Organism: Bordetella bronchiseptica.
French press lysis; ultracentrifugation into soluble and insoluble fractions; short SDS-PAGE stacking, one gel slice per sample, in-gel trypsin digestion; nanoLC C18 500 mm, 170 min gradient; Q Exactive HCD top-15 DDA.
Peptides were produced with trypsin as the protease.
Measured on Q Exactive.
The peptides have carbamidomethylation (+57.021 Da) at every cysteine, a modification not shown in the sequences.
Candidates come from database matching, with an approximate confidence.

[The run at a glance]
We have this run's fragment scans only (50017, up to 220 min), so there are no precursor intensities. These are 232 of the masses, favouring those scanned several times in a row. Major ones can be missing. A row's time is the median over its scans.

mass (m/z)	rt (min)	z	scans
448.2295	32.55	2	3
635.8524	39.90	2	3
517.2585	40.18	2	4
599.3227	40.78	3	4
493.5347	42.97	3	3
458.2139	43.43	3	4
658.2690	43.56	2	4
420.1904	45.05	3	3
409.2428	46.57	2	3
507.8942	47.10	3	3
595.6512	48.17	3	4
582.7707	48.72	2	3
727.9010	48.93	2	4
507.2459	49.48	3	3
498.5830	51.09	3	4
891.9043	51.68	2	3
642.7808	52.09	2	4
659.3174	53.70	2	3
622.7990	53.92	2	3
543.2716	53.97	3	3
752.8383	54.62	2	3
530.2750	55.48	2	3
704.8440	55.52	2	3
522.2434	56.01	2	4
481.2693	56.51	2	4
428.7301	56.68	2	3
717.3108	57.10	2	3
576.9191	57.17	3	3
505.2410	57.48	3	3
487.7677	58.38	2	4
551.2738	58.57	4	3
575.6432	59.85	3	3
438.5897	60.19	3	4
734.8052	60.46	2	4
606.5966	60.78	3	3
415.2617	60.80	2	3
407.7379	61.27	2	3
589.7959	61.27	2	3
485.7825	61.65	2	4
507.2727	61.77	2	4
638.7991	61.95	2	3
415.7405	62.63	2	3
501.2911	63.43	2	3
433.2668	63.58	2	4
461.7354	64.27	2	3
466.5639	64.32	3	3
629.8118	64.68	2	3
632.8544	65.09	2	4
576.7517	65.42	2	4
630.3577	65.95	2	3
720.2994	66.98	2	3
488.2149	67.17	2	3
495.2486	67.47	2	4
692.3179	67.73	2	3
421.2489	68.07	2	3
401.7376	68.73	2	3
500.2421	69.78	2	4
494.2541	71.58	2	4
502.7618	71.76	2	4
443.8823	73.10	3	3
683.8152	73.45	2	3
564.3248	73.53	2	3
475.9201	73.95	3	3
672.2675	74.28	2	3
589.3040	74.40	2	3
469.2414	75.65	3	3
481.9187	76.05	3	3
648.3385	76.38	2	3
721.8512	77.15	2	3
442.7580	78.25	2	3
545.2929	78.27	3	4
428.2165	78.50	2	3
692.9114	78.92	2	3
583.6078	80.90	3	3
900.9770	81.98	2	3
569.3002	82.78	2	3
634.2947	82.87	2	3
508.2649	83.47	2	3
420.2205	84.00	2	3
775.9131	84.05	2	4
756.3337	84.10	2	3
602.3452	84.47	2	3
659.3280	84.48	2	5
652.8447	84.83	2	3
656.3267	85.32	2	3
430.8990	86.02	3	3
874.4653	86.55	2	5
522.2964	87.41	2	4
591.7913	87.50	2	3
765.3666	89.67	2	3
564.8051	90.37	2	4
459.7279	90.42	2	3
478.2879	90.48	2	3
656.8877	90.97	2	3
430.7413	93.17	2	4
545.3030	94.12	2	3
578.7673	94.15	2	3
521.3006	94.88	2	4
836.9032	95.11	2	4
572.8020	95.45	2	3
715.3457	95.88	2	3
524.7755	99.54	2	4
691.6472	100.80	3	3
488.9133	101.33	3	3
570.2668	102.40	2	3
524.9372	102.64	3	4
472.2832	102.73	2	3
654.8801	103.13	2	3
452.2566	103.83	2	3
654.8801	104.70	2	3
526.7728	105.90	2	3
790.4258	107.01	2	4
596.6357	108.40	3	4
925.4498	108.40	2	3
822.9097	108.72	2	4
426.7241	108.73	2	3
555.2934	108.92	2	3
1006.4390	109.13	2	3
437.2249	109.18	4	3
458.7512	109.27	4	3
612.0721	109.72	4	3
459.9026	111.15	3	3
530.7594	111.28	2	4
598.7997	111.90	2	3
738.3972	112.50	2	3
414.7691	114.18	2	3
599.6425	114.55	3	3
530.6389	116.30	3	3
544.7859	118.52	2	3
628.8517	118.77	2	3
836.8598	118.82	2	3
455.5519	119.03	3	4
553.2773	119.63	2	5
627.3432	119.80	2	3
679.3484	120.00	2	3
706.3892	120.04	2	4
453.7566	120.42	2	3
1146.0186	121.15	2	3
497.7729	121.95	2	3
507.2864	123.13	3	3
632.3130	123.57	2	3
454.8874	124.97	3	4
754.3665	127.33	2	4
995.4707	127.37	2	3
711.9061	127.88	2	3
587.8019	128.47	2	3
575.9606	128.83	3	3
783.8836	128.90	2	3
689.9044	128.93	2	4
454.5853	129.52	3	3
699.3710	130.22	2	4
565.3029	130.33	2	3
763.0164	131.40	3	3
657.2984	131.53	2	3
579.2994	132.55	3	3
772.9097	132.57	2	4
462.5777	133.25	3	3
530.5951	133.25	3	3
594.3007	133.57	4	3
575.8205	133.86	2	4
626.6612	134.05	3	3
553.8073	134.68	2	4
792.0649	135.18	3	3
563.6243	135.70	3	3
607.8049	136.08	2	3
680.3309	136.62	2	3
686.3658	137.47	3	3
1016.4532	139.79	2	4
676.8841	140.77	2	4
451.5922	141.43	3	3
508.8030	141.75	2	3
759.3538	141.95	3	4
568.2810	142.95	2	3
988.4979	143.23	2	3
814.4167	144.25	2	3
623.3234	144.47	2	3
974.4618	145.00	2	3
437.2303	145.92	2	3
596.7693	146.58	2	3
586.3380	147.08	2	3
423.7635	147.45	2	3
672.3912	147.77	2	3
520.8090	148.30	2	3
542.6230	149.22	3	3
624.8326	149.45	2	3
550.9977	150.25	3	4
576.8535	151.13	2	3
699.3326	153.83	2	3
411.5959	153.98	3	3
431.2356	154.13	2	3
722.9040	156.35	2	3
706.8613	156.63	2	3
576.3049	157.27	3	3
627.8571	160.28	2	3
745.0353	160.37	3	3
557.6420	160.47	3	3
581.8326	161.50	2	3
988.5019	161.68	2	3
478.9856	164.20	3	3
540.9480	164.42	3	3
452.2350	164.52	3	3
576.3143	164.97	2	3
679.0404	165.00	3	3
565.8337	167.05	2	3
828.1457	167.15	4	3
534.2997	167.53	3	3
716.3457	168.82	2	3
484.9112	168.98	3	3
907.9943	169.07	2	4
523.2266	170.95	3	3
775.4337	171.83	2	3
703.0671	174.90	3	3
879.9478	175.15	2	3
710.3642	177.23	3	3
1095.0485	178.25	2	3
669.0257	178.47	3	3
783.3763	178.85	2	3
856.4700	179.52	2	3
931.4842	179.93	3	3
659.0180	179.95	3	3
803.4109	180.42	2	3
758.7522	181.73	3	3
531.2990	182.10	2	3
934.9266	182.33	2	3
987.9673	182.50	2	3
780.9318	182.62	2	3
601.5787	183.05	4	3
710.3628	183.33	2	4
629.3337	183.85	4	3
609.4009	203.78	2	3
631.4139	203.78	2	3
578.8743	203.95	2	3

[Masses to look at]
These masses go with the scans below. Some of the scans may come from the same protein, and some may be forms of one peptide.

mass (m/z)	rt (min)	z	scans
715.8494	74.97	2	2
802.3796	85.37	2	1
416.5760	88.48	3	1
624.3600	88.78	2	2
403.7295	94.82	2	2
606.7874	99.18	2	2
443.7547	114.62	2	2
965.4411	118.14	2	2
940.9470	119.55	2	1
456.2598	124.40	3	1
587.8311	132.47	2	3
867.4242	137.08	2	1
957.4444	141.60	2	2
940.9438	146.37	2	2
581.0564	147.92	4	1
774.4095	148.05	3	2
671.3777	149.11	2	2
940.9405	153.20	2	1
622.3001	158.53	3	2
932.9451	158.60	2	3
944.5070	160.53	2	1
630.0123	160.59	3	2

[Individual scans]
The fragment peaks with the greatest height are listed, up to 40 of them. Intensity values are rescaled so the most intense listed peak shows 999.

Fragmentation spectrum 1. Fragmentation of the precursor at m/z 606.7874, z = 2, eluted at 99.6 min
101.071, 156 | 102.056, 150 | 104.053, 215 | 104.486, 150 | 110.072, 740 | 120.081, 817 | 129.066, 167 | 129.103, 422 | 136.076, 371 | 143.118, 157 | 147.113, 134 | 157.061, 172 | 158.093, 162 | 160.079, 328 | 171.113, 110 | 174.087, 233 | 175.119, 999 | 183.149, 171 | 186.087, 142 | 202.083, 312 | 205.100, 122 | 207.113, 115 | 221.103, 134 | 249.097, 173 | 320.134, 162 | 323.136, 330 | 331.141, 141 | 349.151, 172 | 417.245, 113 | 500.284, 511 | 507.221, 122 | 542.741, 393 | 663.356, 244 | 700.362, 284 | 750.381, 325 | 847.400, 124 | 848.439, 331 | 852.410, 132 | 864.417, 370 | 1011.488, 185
Possible sequences:
1. NSFNSYPIDR (prob. 0.99)
Matched peaks: 120.081 Imm-F, 136.076 Imm-Y, 158.093 y1-NH3, 174.087 a2, 175.119 y1, 202.083 b2, 331.141 b3-H2O, 349.151 b3, 500.284 y4, 663.356 y5, 750.381 y6, 847.400 y7-NH3, 864.417 y7, 1011.488 y8

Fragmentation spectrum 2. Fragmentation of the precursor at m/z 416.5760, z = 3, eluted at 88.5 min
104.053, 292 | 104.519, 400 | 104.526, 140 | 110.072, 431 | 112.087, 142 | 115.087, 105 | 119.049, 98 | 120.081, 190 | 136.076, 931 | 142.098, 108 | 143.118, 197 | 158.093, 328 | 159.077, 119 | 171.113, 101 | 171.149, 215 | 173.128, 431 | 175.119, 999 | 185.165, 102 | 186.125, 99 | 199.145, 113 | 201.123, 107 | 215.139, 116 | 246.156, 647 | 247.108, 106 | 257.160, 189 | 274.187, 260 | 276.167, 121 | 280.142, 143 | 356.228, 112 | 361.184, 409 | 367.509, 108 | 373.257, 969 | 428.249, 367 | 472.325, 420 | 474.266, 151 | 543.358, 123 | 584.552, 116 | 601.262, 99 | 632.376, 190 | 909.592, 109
Possible sequences:
1. KGEIYNAVVVR (prob. 0.99)
Matched peaks: 112.087 Imm-R-NH3, 136.076 Imm-Y, 143.118 internal AV-CO, 158.093 y1-NH3, 171.113 internal AV, 171.149 internal VV-CO, 175.119 y1, 186.125 b2, 199.145 internal VV, 257.160 y2-NH3, 274.187 y2, 356.228 y3-NH3, 373.257 y3, 428.249 b4, 472.325 y4, 543.358 y5

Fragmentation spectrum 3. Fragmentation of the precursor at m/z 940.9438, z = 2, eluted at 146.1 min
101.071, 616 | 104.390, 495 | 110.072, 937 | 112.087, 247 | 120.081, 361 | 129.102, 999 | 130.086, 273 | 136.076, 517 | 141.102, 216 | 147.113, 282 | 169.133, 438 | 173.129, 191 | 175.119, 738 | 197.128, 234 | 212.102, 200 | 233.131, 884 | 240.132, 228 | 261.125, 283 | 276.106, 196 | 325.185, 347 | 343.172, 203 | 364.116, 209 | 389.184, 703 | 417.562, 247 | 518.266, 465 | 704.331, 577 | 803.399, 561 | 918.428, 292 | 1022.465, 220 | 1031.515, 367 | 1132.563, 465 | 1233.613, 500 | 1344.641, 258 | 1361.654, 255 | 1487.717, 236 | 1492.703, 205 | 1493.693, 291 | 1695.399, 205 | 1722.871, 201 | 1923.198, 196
Possible sequences:
1. M[Oxidation]IQMQTTLDVADNTGAR (prob. 0.99)
Matched peaks: 101.071 Imm-Q, 112.087 Imm-R-NH3, 175.119 y1, 197.128 b2-CH4SO, 233.131 a2, 261.125 b2, 325.185 b3-CH4SO, 389.184 b3, 518.266 y5, 704.331 y7, 803.399 y8, 918.428 y9, 1031.515 y10, 1132.563 y11, 1233.613 y12, 1344.641 y13-NH3, 1361.654 y13, 1492.703 y14

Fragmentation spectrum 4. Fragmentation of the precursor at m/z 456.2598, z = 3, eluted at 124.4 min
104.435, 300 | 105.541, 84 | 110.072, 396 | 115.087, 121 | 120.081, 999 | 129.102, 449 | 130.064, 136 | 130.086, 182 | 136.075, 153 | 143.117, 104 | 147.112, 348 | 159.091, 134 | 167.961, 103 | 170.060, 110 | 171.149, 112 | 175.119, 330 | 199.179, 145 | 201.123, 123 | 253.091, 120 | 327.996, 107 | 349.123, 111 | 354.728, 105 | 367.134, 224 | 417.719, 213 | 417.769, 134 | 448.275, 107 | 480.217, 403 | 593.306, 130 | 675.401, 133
Possible sequences:
1. HDNLLVVQTLSK (prob. 0.99)
Matched peaks: 110.072 Imm-H, 129.102 y1-H2O, 130.086 y1-NH3, 147.112 y1, 253.091 b2, 349.123 b3-H2O, 367.134 b3, 448.275 y4, 480.217 b4, 593.306 b5, 675.401 y6

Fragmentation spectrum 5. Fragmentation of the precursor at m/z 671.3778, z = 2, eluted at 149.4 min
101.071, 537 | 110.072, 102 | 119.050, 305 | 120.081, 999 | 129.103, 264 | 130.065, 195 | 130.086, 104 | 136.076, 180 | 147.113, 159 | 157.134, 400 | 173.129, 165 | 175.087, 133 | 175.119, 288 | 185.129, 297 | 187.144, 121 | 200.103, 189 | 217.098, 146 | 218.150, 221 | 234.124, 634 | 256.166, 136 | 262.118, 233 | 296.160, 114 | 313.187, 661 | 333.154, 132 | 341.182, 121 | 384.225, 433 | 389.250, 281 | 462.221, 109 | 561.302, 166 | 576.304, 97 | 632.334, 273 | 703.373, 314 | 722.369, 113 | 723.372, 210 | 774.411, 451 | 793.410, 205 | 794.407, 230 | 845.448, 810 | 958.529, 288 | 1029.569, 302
Possible sequences:
1. ALQAIAAAAGDTLR (prob. 0.99)
Matched peaks: 101.071 Imm-Q, 157.134 a2, 175.119 y1, 185.129 b2, 200.103 internal QA, 256.166 internal AIA, 296.160 b3-NH3, 313.187 b3, 384.225 b4, 389.250 y3, 561.302 y5, 632.334 y6, 703.373 y7, 774.411 y8, 845.448 y9, 958.529 y10, 1029.569 y11

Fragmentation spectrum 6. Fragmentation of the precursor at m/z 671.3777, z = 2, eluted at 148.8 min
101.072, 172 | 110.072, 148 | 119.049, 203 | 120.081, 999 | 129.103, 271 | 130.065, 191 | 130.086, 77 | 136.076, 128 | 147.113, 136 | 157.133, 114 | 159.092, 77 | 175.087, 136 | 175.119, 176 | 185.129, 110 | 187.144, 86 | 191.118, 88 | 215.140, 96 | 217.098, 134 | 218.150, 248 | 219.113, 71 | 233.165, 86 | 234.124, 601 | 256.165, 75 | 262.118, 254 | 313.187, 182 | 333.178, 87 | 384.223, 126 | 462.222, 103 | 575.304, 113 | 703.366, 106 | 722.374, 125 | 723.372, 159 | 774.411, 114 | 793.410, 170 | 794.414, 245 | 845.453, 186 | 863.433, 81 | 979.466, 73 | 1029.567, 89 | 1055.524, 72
The same precursor as scan 5. Recurring here: scan 5's b2, b3, b4, y1, y7, y8, y9 and y11.
Possible sequences:
1. ALQAIAAAAGDTLR (prob. 0.99)
Matched peaks: 101.072 Imm-Q, 157.133 a2, 175.119 y1, 185.129 b2, 313.187 b3, 384.223 b4, 703.366 y7, 774.411 y8, 845.453 y9, 1029.567 y11

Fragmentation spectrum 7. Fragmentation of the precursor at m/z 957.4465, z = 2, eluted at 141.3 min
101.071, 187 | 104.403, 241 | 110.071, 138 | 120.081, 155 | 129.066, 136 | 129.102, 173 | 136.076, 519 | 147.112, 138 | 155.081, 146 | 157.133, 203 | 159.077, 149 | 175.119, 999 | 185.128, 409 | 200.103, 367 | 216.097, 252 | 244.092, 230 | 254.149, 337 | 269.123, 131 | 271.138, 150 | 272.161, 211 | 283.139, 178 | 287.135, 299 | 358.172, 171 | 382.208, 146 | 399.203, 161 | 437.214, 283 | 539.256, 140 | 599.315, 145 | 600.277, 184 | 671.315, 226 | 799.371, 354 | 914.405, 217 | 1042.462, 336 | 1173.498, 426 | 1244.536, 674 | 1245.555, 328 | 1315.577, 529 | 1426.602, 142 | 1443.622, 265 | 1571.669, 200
Possible sequences:
1. LASAGAQAAMQDQAYFDR (prob. 0.99)
Matched peaks: 101.071 Imm-Q, 120.081 Imm-F, 129.066 internal AG, 136.076 Imm-Y, 157.133 a2, 159.077 internal AS, 175.119 y1, 185.128 b2, 200.103 internal AQ, 216.097 internal SAG, 244.092 internal QD, 254.149 b3-H2O, 271.138 internal AQA, 272.161 b3, 287.135 internal ASAG, 382.208 b5-H2O, 437.214 y3, 599.315 b7, 600.277 y4, 671.315 y5, 799.371 y6, 914.405 y7, 1042.462 y8, 1173.498 y9, 1244.536 y10, 1315.577 y11, 1426.602 y12-NH3, 1443.622 y12

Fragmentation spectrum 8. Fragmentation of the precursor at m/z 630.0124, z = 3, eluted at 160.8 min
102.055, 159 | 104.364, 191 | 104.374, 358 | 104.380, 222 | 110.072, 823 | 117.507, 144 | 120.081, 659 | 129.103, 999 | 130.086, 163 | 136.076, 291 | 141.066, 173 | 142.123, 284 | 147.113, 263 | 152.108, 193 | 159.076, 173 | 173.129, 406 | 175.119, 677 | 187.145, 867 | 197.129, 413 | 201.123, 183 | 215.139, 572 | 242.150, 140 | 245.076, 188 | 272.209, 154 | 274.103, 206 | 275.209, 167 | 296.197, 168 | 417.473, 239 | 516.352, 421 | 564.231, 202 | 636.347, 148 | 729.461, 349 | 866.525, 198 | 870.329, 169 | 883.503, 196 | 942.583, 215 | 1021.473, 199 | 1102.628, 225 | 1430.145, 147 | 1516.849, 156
Possible sequences:
1. ITVGTDAQCEALIGALKK (prob. 0.90)
Matched peaks: 102.055 Imm-E, 129.103 y1-H2O, 130.086 y1-NH3, 147.113 y1, 187.145 a2, 197.129 b2-H2O, 215.139 b2, 242.150 internal IGA, 274.103 internal GTD, 275.209 y2, 296.197 b3-H2O, 516.352 y5, 1102.628 y10

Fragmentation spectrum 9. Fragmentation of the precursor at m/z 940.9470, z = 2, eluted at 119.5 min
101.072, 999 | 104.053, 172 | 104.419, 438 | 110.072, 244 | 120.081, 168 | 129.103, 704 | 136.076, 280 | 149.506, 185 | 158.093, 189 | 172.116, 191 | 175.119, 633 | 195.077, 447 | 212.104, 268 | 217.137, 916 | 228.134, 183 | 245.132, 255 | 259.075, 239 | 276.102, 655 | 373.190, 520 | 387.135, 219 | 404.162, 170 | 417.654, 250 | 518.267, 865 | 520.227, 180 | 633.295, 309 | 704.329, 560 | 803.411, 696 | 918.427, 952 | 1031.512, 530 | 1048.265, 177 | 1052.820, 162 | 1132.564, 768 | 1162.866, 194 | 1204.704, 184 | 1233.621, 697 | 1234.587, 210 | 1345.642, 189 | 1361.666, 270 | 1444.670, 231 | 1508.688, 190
Same precursor as scan 3, but 27 min earlier. A modification may sit on another residue here, which would move the fragments between the two sites. Recurring here: scan 3's y5, y7, y8, y9, y10, y11, y12 and y13.
Possible sequences:
1. MIQM[Oxidation]QTTLDVADNTGAR (prob. 0.99)
Matched peaks: 101.072 Imm-Q, 104.053 Imm-M, 158.093 y1-NH3, 175.119 y1, 217.137 a2, 245.132 b2, 276.102 internal QM[Oxidation], 373.190 b3, 404.162 internal QM[Oxidation]Q, 518.267 y5, 520.227 b4, 633.295 y6, 704.329 y7, 803.411 y8, 918.427 y9, 1031.512 y10, 1132.564 y11, 1233.621 y12, 1361.666 y13, 1508.688 y14

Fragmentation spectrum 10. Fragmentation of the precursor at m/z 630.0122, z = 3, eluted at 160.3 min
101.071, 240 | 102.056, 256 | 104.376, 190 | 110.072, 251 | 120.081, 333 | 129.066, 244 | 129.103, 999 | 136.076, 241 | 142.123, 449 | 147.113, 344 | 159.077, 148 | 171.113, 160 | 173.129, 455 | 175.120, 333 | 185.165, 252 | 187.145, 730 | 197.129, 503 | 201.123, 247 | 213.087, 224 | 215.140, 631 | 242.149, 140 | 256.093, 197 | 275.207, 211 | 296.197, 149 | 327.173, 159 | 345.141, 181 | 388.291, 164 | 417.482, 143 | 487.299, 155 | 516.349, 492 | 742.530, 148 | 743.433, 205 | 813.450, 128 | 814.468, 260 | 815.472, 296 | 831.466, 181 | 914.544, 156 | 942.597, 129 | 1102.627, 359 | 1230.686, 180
The same precursor as scan 8. Shared peaks include scan 8's b2, y1, y2, y5 and y10.
Possible sequences:
1. ITVGTDAQCEALIGALKK (prob. 0.99)
Matched peaks: 101.071 Imm-Q, 102.056 Imm-E, 129.103 y1-H2O, 147.113 y1, 187.145 a2, 197.129 b2-H2O, 215.140 b2, 242.149 internal IGA, 275.207 y2, 296.197 b3-H2O, 345.141 internal GTDA, 388.291 y3, 516.349 y5, 942.597 y9, 1102.627 y10, 1230.686 y11

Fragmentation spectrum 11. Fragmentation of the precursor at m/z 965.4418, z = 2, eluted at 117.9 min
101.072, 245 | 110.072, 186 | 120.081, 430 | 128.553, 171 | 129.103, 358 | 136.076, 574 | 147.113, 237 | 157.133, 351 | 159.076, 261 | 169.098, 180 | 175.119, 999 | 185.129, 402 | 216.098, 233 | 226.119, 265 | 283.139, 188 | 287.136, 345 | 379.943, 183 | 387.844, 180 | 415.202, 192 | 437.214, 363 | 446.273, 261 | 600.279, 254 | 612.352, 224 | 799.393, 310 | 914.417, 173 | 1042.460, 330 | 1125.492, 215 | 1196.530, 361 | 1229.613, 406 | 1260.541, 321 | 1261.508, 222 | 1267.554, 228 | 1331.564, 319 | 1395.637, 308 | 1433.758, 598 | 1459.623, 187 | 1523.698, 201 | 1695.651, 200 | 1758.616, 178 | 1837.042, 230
Relative to scan 7, this peptide measures about 15.99 Da heavier. The peaks in common include scan 7's b2, y1, y3, y4 and y8. Shifted by that mass: scan 7's y10 to 1260.541, y11 to 1331.564, y12 to 1459.623.
Possible sequences:
1. LASAGAQAAM[Oxidation]QDQAYFDR (prob. 0.99)
Matched peaks: 101.072 Imm-Q, 120.081 Imm-F, 136.076 Imm-Y, 157.133 a2, 175.119 y1, 185.129 b2, 216.098 internal SAG, 287.136 internal ASAG, 437.214 y3, 600.279 y4, 1042.460 y8, 1125.492 y9-CH4SO, 1196.530 y10-CH4SO, 1260.541 y10, 1331.564 y11, 1395.637 y12-CH4SO, 1459.623 y12, 1523.698 y14-CH4SO

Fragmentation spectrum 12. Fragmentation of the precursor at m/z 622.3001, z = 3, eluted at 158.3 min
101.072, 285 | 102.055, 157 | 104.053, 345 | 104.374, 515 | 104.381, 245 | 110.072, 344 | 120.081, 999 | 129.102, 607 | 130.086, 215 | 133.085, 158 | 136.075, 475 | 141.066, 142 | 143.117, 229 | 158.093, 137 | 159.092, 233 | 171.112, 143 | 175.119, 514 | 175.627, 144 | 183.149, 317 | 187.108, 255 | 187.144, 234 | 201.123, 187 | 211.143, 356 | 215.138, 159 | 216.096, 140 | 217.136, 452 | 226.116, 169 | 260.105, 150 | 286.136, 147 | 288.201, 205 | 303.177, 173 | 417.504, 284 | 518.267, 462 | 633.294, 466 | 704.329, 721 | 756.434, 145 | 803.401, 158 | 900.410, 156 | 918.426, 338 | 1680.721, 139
Relative to scan 3, the neutral mass is about 15.99 Da lighter. The peaks in common include scan 3's y1, y5, y7, y8 and y9.
Possible sequences:
1. MIQMQTTLDVADNTGAR (prob. 0.90)
Matched peaks: 101.072 Imm-Q, 104.053 Imm-M, 158.093 y1-NH3, 175.119 y1, 217.136 a2, 303.177 y3, 518.267 y5, 633.294 y6, 704.329 y7, 803.401 y8, 900.410 y9-H2O, 918.426 y9

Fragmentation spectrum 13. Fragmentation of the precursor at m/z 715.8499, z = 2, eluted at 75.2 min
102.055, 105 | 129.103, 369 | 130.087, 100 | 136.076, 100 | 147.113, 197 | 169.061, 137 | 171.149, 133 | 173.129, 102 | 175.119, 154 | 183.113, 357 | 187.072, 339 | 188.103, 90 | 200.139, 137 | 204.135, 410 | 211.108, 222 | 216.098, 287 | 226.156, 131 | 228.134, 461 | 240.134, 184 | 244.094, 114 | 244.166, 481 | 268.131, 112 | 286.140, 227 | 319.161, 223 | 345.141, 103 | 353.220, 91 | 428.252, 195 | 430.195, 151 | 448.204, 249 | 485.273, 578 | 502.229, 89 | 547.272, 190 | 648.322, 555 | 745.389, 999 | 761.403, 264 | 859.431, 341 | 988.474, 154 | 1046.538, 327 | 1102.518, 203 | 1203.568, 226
Possible sequences:
1. LNTNENPYGPSPK (prob. 0.99)
Matched peaks: 102.055 Imm-E, 129.103 y1-H2O, 130.087 y1-NH3, 136.076 Imm-Y, 147.113 y1, 188.103 internal NT-CO, 200.139 a2, 211.108 b2-NH3, 216.098 internal NT, 226.156 y2-H2O, 228.134 b2, 244.094 internal NE, 244.166 y2, 345.141 internal TNE, 428.252 y4, 485.273 y5, 502.229 internal PYGPS, 745.389 y7, 859.431 y8, 988.474 y9, 1102.518 y10, 1203.568 y11

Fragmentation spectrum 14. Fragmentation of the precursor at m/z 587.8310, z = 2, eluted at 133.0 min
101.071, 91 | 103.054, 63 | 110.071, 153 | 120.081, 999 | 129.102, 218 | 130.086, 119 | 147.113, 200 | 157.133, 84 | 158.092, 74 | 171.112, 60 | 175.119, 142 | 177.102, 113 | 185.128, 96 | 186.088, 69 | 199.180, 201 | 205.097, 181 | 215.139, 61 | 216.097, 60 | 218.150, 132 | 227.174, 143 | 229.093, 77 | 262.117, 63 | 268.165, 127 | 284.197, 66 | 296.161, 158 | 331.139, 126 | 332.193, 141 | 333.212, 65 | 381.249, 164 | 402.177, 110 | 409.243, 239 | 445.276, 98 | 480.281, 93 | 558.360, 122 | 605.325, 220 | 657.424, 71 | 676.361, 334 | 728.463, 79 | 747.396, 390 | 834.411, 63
Possible sequences:
1. FGGNAAVLLNAK (prob. 0.99)
Matched peaks: 120.081 Imm-F, 129.102 y1-H2O, 130.086 y1-NH3, 147.113 y1, 177.102 a2, 205.097 b2, 218.150 y2, 229.093 internal GGN, 262.117 b3, 284.197 internal AVL, 332.193 y3, 445.276 y4, 558.360 y5, 657.424 y6, 728.463 y7

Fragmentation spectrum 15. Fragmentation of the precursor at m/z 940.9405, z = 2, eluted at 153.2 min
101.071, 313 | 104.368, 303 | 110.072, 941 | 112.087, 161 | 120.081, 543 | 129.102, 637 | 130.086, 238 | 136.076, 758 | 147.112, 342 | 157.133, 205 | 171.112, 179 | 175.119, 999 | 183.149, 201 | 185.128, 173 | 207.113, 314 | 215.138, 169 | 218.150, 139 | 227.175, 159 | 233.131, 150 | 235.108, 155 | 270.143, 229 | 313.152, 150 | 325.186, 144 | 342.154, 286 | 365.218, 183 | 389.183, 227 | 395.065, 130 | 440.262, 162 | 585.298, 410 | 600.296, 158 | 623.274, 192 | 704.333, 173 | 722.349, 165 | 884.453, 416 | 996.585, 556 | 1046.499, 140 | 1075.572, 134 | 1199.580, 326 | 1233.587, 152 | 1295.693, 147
Same precursor as scan 3, but 7 min later. Recurring here: that scan's b3, y1, y7 and y12.
Possible sequences:
1. M[Oxidation]IQMQTTLDVADNTGAR (prob. 0.70)
2. MIQM[Oxidation]QTTLDVADNTGAR (prob. 0.20)
Matched peaks under the best match: 101.071 Imm-Q, 112.087 Imm-R-NH3, 175.119 y1, 233.131 a2, 325.186 b3-CH4SO, 389.183 b3, 704.333 y7, 1233.587 y12

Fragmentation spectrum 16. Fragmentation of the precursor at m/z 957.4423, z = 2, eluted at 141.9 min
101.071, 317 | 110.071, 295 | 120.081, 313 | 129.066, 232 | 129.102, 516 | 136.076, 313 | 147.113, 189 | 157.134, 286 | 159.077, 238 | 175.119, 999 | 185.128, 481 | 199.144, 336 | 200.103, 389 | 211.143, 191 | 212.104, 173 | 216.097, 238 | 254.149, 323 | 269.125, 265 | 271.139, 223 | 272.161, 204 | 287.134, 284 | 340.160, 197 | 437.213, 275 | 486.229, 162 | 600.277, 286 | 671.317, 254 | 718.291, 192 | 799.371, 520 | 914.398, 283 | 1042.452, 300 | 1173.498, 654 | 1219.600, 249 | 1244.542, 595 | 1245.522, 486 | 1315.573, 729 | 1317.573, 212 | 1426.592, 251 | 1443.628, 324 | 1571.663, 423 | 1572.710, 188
The same precursor as scan 7. Recurring here: that scan's y5, y6, y7, y8, y9, y10, y11 and y12.
Possible sequences:
1. LASAGAQAAMQDQAYFDR (prob. 0.99)
Matched peaks: 101.071 Imm-Q, 120.081 Imm-F, 129.066 internal AG, 136.076 Imm-Y, 157.134 a2, 159.077 internal AS, 175.119 y1, 185.128 b2, 200.103 internal AQ, 216.097 internal SAG, 254.149 b3-H2O, 271.139 internal AQA, 272.161 b3, 287.134 internal ASAG, 437.213 y3, 600.277 y4, 671.317 y5, 799.371 y6, 914.398 y7, 1042.452 y8, 1173.498 y9, 1244.542 y10, 1315.573 y11, 1426.592 y12-NH3, 1443.628 y12

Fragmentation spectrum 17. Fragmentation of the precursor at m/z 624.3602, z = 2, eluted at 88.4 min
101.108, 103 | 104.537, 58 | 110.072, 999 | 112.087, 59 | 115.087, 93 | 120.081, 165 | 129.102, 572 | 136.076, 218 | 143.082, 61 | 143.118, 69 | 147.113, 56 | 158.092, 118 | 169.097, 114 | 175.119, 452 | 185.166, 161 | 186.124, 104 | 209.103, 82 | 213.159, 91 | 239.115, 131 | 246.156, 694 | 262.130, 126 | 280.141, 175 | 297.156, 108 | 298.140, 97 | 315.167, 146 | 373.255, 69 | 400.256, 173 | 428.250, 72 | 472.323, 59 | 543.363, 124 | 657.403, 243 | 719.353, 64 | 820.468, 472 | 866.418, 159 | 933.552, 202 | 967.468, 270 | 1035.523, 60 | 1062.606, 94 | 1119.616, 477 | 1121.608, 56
The same neutral mass as scan 2, in a different charge state and at about the same time. The peaks in common include scan 2's b2, b4, y1, y3, y4 and y5.
Possible sequences:
1. KGEIYNAVVVR (prob. 0.99)
Matched peaks: 101.108 a1, 112.087 Imm-R-NH3, 136.076 Imm-Y, 158.092 y1-NH3, 169.097 b2-NH3, 175.119 y1, 186.124 b2, 297.156 b3-H2O, 298.140 b3-NH3, 315.167 b3, 373.255 y3, 400.256 a4, 428.250 b4, 472.323 y4, 543.363 y5, 657.403 y6, 820.468 y7, 933.552 y8, 1119.616 y10
Another precursor seems to contribute: AAHTFNMLDAR, 2+, precursor 623.80. Ions: 143.082 b2, 246.156 y2, 280.141 b3, 719.353 y6, 866.418 y7, 967.468 y8

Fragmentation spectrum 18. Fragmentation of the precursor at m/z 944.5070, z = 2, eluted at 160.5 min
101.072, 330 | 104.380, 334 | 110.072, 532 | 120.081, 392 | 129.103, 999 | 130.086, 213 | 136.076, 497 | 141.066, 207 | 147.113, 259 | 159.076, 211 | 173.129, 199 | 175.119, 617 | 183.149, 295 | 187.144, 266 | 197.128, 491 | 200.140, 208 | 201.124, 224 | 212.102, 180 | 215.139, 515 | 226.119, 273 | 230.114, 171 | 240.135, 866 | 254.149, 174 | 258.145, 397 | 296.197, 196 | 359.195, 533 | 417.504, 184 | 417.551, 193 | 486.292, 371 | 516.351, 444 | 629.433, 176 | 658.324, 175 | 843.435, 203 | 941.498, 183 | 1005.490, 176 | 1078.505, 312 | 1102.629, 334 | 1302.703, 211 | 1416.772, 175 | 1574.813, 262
The same neutral mass as scan 10, at another charge and at about the same time. Recurring here: that scan's b2, y1, y5 and y10.
Possible sequences:
1. ITVGTDAQCEALIGALKK (prob. 0.90)
Matched peaks: 101.072 Imm-Q, 129.103 y1-H2O, 130.086 y1-NH3, 147.113 y1, 187.144 a2, 197.128 b2-H2O, 215.139 b2, 240.135 internal TVG-H2O, 258.145 internal TVG, 296.197 b3-H2O, 359.195 internal TVGT, 516.351 y5, 629.433 y6, 1102.629 y10, 1574.813 y15

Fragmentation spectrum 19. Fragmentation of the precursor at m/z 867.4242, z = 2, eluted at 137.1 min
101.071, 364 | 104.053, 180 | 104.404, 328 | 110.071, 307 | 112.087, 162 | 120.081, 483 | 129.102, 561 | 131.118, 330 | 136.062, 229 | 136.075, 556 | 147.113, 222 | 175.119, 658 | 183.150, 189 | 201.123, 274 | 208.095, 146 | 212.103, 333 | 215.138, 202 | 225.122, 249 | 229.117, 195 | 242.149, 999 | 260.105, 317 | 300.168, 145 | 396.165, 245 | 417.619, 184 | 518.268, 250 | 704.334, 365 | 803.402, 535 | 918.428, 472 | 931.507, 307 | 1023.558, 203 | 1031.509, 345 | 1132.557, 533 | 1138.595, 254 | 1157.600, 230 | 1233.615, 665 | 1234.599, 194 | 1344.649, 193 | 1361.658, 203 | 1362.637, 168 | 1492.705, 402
Against scan 12, this peptide measures about 131.04 Da lighter. Shared peaks include that scan's y1, y5, y7, y8 and y9.
Possible sequences:
1. IQMQTTLDVADNTGAR (prob. 0.99)
Matched peaks: 101.071 Imm-Q, 104.053 Imm-M, 112.087 Imm-R-NH3, 175.119 y1, 201.123 internal LD-CO, 215.138 internal TL, 225.122 b2-NH3, 229.117 internal LD, 242.149 b2, 260.105 internal QM, 518.268 y5, 704.334 y7, 803.402 y8, 918.428 y9, 1031.509 y10, 1132.557 y11, 1233.615 y12, 1344.649 y13-NH3, 1361.658 y13, 1492.705 y14

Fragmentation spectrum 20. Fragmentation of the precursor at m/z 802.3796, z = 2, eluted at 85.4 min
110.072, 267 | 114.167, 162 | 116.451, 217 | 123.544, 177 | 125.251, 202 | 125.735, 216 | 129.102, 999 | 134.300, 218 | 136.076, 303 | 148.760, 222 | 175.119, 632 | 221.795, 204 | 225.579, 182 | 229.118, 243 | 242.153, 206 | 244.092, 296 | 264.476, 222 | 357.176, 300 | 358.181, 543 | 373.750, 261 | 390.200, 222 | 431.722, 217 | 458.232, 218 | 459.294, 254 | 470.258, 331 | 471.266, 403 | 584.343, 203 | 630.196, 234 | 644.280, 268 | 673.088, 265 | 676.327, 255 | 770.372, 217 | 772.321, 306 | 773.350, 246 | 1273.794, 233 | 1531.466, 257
Possible sequences: unidentified

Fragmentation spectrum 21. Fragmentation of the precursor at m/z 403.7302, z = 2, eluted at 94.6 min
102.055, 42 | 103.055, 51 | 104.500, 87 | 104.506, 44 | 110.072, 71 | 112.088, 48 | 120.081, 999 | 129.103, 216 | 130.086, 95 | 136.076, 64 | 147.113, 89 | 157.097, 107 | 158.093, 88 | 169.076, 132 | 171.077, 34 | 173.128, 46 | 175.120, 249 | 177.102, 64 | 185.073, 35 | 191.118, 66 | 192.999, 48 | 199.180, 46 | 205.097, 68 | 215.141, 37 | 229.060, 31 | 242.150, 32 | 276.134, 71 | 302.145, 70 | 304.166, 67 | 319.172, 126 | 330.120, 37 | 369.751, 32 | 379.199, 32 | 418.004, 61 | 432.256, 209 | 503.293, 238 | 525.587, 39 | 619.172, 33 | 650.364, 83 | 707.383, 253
Possible sequences:
1. VGFALGSR (prob. 0.99)
Matched peaks: 112.088 Imm-R-NH3, 120.081 Imm-F, 129.103 a2, 157.097 b2, 158.093 y1-NH3, 175.120 y1, 177.102 internal GF-CO, 205.097 internal GF, 242.150 internal ALG, 276.134 internal GFA, 302.145 y3-NH3, 304.166 b3, 319.172 y3, 432.256 y4, 503.293 y5, 650.364 y6, 707.383 y7

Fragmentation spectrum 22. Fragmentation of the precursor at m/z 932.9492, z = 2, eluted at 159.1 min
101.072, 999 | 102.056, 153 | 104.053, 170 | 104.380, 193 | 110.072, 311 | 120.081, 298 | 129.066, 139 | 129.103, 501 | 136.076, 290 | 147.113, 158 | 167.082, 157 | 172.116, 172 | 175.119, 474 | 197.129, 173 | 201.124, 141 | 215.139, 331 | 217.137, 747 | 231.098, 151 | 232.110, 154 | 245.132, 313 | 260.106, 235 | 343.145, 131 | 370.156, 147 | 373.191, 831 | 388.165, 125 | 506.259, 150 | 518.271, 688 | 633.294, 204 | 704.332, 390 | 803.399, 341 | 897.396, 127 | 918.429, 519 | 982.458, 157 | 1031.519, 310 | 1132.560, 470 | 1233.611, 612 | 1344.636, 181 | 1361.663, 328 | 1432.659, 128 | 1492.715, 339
The same neutral mass as scan 12, in a different charge state. Recurring here: scan 12's y1, y5, y6, y7, y8 and y9.
Possible sequences:
1. MIQMQTTLDVADNTGAR (prob. 0.99)
Matched peaks: 101.072 Imm-Q, 104.053 Imm-M, 129.066 internal GA, 175.119 y1, 197.129 internal TL-H2O, 215.139 internal TL, 217.137 a2, 232.110 internal QM-CO, 245.132 b2, 260.106 internal QM, 373.191 b3, 388.165 internal QMQ, 518.271 y5, 633.294 y6, 704.332 y7, 803.399 y8, 918.429 y9, 1031.519 y10, 1132.560 y11, 1233.611 y12, 1344.636 y13-NH3, 1361.663 y13, 1492.715 y14

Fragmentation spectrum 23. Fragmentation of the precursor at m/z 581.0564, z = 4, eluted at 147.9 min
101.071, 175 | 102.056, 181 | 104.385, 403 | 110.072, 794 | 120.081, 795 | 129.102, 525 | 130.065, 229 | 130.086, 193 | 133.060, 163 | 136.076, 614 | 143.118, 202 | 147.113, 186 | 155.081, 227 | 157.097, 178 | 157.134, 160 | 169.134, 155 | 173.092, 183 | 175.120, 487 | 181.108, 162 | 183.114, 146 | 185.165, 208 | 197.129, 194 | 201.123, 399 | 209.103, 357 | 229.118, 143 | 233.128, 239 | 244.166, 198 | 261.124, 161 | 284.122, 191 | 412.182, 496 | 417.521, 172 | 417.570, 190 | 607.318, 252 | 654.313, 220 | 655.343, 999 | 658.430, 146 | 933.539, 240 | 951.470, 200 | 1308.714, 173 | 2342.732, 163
Possible sequences:
1. SRHWSPVVGTLSPYVPGEQPK (prob. 0.60)
Matched peaks: 101.071 Imm-Q, 102.056 Imm-E, 110.072 Imm-H, 129.102 y1-H2O, 130.086 y1-NH3, 136.076 Imm-Y, 147.113 y1, 244.166 y2, 284.122 internal PGE, 412.182 internal PGEQ, 654.313 b5, 655.343 y6

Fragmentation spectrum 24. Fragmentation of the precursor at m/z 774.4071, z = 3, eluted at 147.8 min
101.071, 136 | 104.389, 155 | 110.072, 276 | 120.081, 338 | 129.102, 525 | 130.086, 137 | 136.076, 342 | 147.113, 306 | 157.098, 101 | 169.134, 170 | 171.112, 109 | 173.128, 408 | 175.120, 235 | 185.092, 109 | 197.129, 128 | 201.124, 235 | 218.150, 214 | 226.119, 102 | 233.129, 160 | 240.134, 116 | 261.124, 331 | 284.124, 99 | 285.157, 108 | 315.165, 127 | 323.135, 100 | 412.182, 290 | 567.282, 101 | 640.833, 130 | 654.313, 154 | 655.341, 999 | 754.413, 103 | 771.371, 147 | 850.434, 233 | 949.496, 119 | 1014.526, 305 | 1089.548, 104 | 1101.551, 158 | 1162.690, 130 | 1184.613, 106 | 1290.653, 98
Possible sequences:
1. SRHWSPVVGTLSPYVPGEQPK (prob. 0.90)
Matched peaks: 101.071 Imm-Q, 110.072 Imm-H, 129.102 y1-H2O, 130.086 y1-NH3, 136.076 Imm-Y, 147.113 y1, 157.098 internal VG, 169.134 internal PV-CO, 173.128 internal LS-CO, 185.092 internal SP, 197.129 internal PV, 201.124 internal LS, 226.119 internal QP, 233.129 internal PY-CO, 261.124 internal PY, 284.124 internal PGE, 412.182 internal PGEQ, 567.282 b4, 654.313 b5, 655.341 y6, 754.413 y7, 850.434 b7, 949.496 b8, 1014.526 y9, 1089.548 b10-H2O, 1101.551 y10, 1290.653 b12-NH3

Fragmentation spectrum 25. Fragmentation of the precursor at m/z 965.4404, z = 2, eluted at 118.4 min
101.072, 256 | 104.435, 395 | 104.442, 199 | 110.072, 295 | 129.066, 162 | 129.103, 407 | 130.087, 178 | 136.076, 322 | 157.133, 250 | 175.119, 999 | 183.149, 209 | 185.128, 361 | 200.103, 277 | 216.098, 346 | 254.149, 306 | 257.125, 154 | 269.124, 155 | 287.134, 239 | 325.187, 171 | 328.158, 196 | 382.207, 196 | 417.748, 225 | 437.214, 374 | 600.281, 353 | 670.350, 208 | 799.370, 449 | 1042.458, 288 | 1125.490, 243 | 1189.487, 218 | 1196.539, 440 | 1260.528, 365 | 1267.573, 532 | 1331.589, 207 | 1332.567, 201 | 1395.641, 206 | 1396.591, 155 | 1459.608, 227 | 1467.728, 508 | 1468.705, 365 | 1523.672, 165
Same precursor as scan 11. The peaks in common include scan 11's b2, y1, y3, y4, y8, y10 and y12.
Possible sequences:
1. LASAGAQAAM[Oxidation]QDQAYFDR (prob. 0.99)
Matched peaks: 101.072 Imm-Q, 129.066 internal AG, 136.076 Imm-Y, 157.133 a2, 175.119 y1, 185.128 b2, 200.103 internal AQ, 216.098 internal SAG, 254.149 b3-H2O, 257.125 internal GAQ, 287.134 internal ASAG, 325.187 b4-H2O, 328.158 internal AGAQ, 382.207 b5-H2O, 437.214 y3, 600.281 y4, 670.350 b8, 799.370 y6, 1042.458 y8, 1125.490 y9-CH4SO, 1189.487 y9, 1196.539 y10-CH4SO, 1260.528 y10, 1267.573 y11-CH4SO, 1459.608 y12

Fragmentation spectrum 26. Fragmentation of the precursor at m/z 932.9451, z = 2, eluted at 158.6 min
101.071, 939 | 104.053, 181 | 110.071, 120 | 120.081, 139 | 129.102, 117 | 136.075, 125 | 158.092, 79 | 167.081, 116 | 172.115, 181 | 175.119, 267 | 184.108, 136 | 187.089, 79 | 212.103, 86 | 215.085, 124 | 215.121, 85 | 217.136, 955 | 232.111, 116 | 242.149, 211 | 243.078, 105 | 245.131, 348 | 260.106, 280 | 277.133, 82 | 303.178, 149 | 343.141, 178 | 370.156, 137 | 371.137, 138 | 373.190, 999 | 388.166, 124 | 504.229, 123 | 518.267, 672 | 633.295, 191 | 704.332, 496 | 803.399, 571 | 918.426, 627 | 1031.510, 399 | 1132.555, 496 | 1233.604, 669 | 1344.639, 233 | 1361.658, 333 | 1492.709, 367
Same neutral mass as scan 12, at another charge and at about the same time. Recurring here: scan 12's y1, y3, y5, y6, y7, y8 and y9.
Possible sequences:
1. MIQMQTTLDVADNTGAR (prob. 0.99)
Matched peaks: 101.071 Imm-Q, 104.053 Imm-M, 158.092 y1-NH3, 175.119 y1, 217.136 a2, 232.111 internal QM-CO, 242.149 internal IQ, 245.131 b2, 260.106 internal QM, 303.178 y3, 373.190 b3, 388.166 internal QMQ, 504.229 b4, 518.267 y5, 633.295 y6, 704.332 y7, 803.399 y8, 918.426 y9, 1031.510 y10, 1132.555 y11, 1233.604 y12, 1344.639 y13-NH3, 1361.658 y13, 1492.709 y14

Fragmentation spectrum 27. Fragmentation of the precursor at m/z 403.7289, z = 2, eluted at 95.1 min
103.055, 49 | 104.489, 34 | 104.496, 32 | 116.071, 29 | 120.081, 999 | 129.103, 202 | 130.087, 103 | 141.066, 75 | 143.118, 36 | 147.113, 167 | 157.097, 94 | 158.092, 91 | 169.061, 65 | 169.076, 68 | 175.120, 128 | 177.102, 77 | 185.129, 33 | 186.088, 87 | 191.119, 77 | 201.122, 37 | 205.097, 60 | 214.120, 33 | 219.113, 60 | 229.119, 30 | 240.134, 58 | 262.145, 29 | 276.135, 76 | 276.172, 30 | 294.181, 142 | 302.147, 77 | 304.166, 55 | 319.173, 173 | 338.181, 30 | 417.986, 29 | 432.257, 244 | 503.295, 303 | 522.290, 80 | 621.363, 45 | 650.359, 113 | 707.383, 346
Same precursor as scan 21. Recurring here: that scan's b2, b3, y1, y3, y4, y5, y6 and y7.
Possible sequences:
1. VGFALGSR (prob. 0.99)
Matched peaks: 120.081 Imm-F, 129.103 a2, 157.097 b2, 158.092 y1-NH3, 175.120 y1, 177.102 internal GF-CO, 185.129 internal AL, 191.119 internal FA-CO, 205.097 internal GF, 219.113 internal FA, 276.135 internal GFA, 276.172 a3, 302.147 y3-NH3, 304.166 b3, 319.173 y3, 432.257 y4, 503.295 y5, 650.359 y6, 707.383 y7

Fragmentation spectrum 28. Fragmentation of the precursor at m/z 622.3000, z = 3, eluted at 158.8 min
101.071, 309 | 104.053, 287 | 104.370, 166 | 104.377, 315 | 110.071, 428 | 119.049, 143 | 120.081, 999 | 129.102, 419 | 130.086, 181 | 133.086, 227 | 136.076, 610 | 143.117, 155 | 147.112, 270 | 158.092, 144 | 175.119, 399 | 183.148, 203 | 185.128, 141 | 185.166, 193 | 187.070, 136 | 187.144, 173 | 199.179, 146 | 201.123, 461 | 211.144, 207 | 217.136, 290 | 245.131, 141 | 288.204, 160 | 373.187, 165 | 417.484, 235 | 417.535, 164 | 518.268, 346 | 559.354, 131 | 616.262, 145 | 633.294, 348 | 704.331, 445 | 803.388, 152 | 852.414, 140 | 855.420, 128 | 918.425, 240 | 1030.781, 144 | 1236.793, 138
Same precursor as scan 12. The peaks in common include scan 12's y1, y5, y6, y7 and y9.
Possible sequences:
1. MIQMQTTLDVADNTGAR (prob. 0.99)
Matched peaks: 101.071 Imm-Q, 104.053 Imm-M, 158.092 y1-NH3, 175.119 y1, 217.136 a2, 245.131 b2, 373.187 b3, 518.268 y5, 616.262 y6-NH3, 633.294 y6, 704.331 y7, 918.425 y9

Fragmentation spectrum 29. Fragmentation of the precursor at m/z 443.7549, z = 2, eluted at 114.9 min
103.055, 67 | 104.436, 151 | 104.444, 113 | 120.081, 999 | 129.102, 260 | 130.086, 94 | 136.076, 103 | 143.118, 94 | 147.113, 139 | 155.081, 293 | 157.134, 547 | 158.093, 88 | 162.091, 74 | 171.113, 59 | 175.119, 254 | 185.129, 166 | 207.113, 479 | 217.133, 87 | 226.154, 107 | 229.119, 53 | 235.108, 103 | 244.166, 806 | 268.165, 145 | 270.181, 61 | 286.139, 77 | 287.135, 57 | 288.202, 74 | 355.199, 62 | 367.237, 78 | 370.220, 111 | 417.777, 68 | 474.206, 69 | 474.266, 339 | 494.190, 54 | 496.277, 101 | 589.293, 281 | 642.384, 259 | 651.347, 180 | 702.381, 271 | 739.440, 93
Possible sequences:
1. ALIDGLER (prob. 0.65)
2. ALLDGLER (prob. 0.20)
3. FPGIVEPK (prob. 0.05)
Matched peaks under the best match: 157.134 a2, 158.093 y1-NH3, 175.119 y1, 185.129 b2, 286.139 internal IDG, 287.135 y2-NH3, 474.266 y4, 589.293 y5, 702.381 y6

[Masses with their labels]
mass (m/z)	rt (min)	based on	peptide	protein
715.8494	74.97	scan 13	LNTNENPYGPSPK	hisC1
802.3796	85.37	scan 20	unlabelled	-
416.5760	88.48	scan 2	KGEIYNAVVVR	rplN
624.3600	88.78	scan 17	KGEIYNAVVVR	rplN
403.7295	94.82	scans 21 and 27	VGFALGSR	hisC1
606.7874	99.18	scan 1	NSFNSYPIDR	hisC1
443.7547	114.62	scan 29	ALIDGLER (I or L uncertain)	hisC1
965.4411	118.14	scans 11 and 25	LASAGAQAAM[Oxidation]QDQAYFDR	hisC1
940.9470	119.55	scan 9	MIQM[Oxidation]QTTLDVADNTGAR	rplN
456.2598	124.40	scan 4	HDNLLVVQTLSK	hisC1
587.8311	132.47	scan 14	FGGNAAVLLNAK	rplN
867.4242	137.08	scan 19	IQMQTTLDVADNTGAR	rplN
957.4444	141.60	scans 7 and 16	LASAGAQAAMQDQAYFDR	hisC1
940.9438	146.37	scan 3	M[Oxidation]IQMQTTLDVADNTGAR	rplN
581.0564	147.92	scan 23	SRHWSPVVGTLSPYVPGEQPK (uncertain)	hisC1, if the peptide is right
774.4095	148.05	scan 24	SRHWSPVVGTLSPYVPGEQPK	hisC1
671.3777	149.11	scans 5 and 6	ALQAIAAAAGDTLR	hisC1
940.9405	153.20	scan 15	M[Oxidation]IQMQTTLDVADNTGAR (site uncertain)	rplN
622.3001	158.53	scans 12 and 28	MIQMQTTLDVADNTGAR	rplN
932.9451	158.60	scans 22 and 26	MIQMQTTLDVADNTGAR	rplN
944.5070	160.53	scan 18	ITVGTDAQCEALIGALKK	hisC1
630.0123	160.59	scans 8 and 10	ITVGTDAQCEALIGALKK	hisC1

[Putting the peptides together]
- Scans 1, 4, 5, 6, 7, 8, 10, 11, 13, 16, 18, 21, 24, 25, 27 and 29: 9 peptides of Histidinol-phosphate aminotransferase 1 (hisC1, Q7WHN5). These scans cover residues 2-22, 29-55, 202-213, 222-237, 240-267 and 335-352 of its 356 residues. Scan 23 may belong here too.
- Scans 2, 3, 9, 12, 14, 15, 17, 19, 22, 26 and 28: 4 peptides of Large ribosomal subunit protein uL14 (rplN, Q7WRB3). These scans cover residues 1-17, 54-64 and 79-90 of its 122 residues.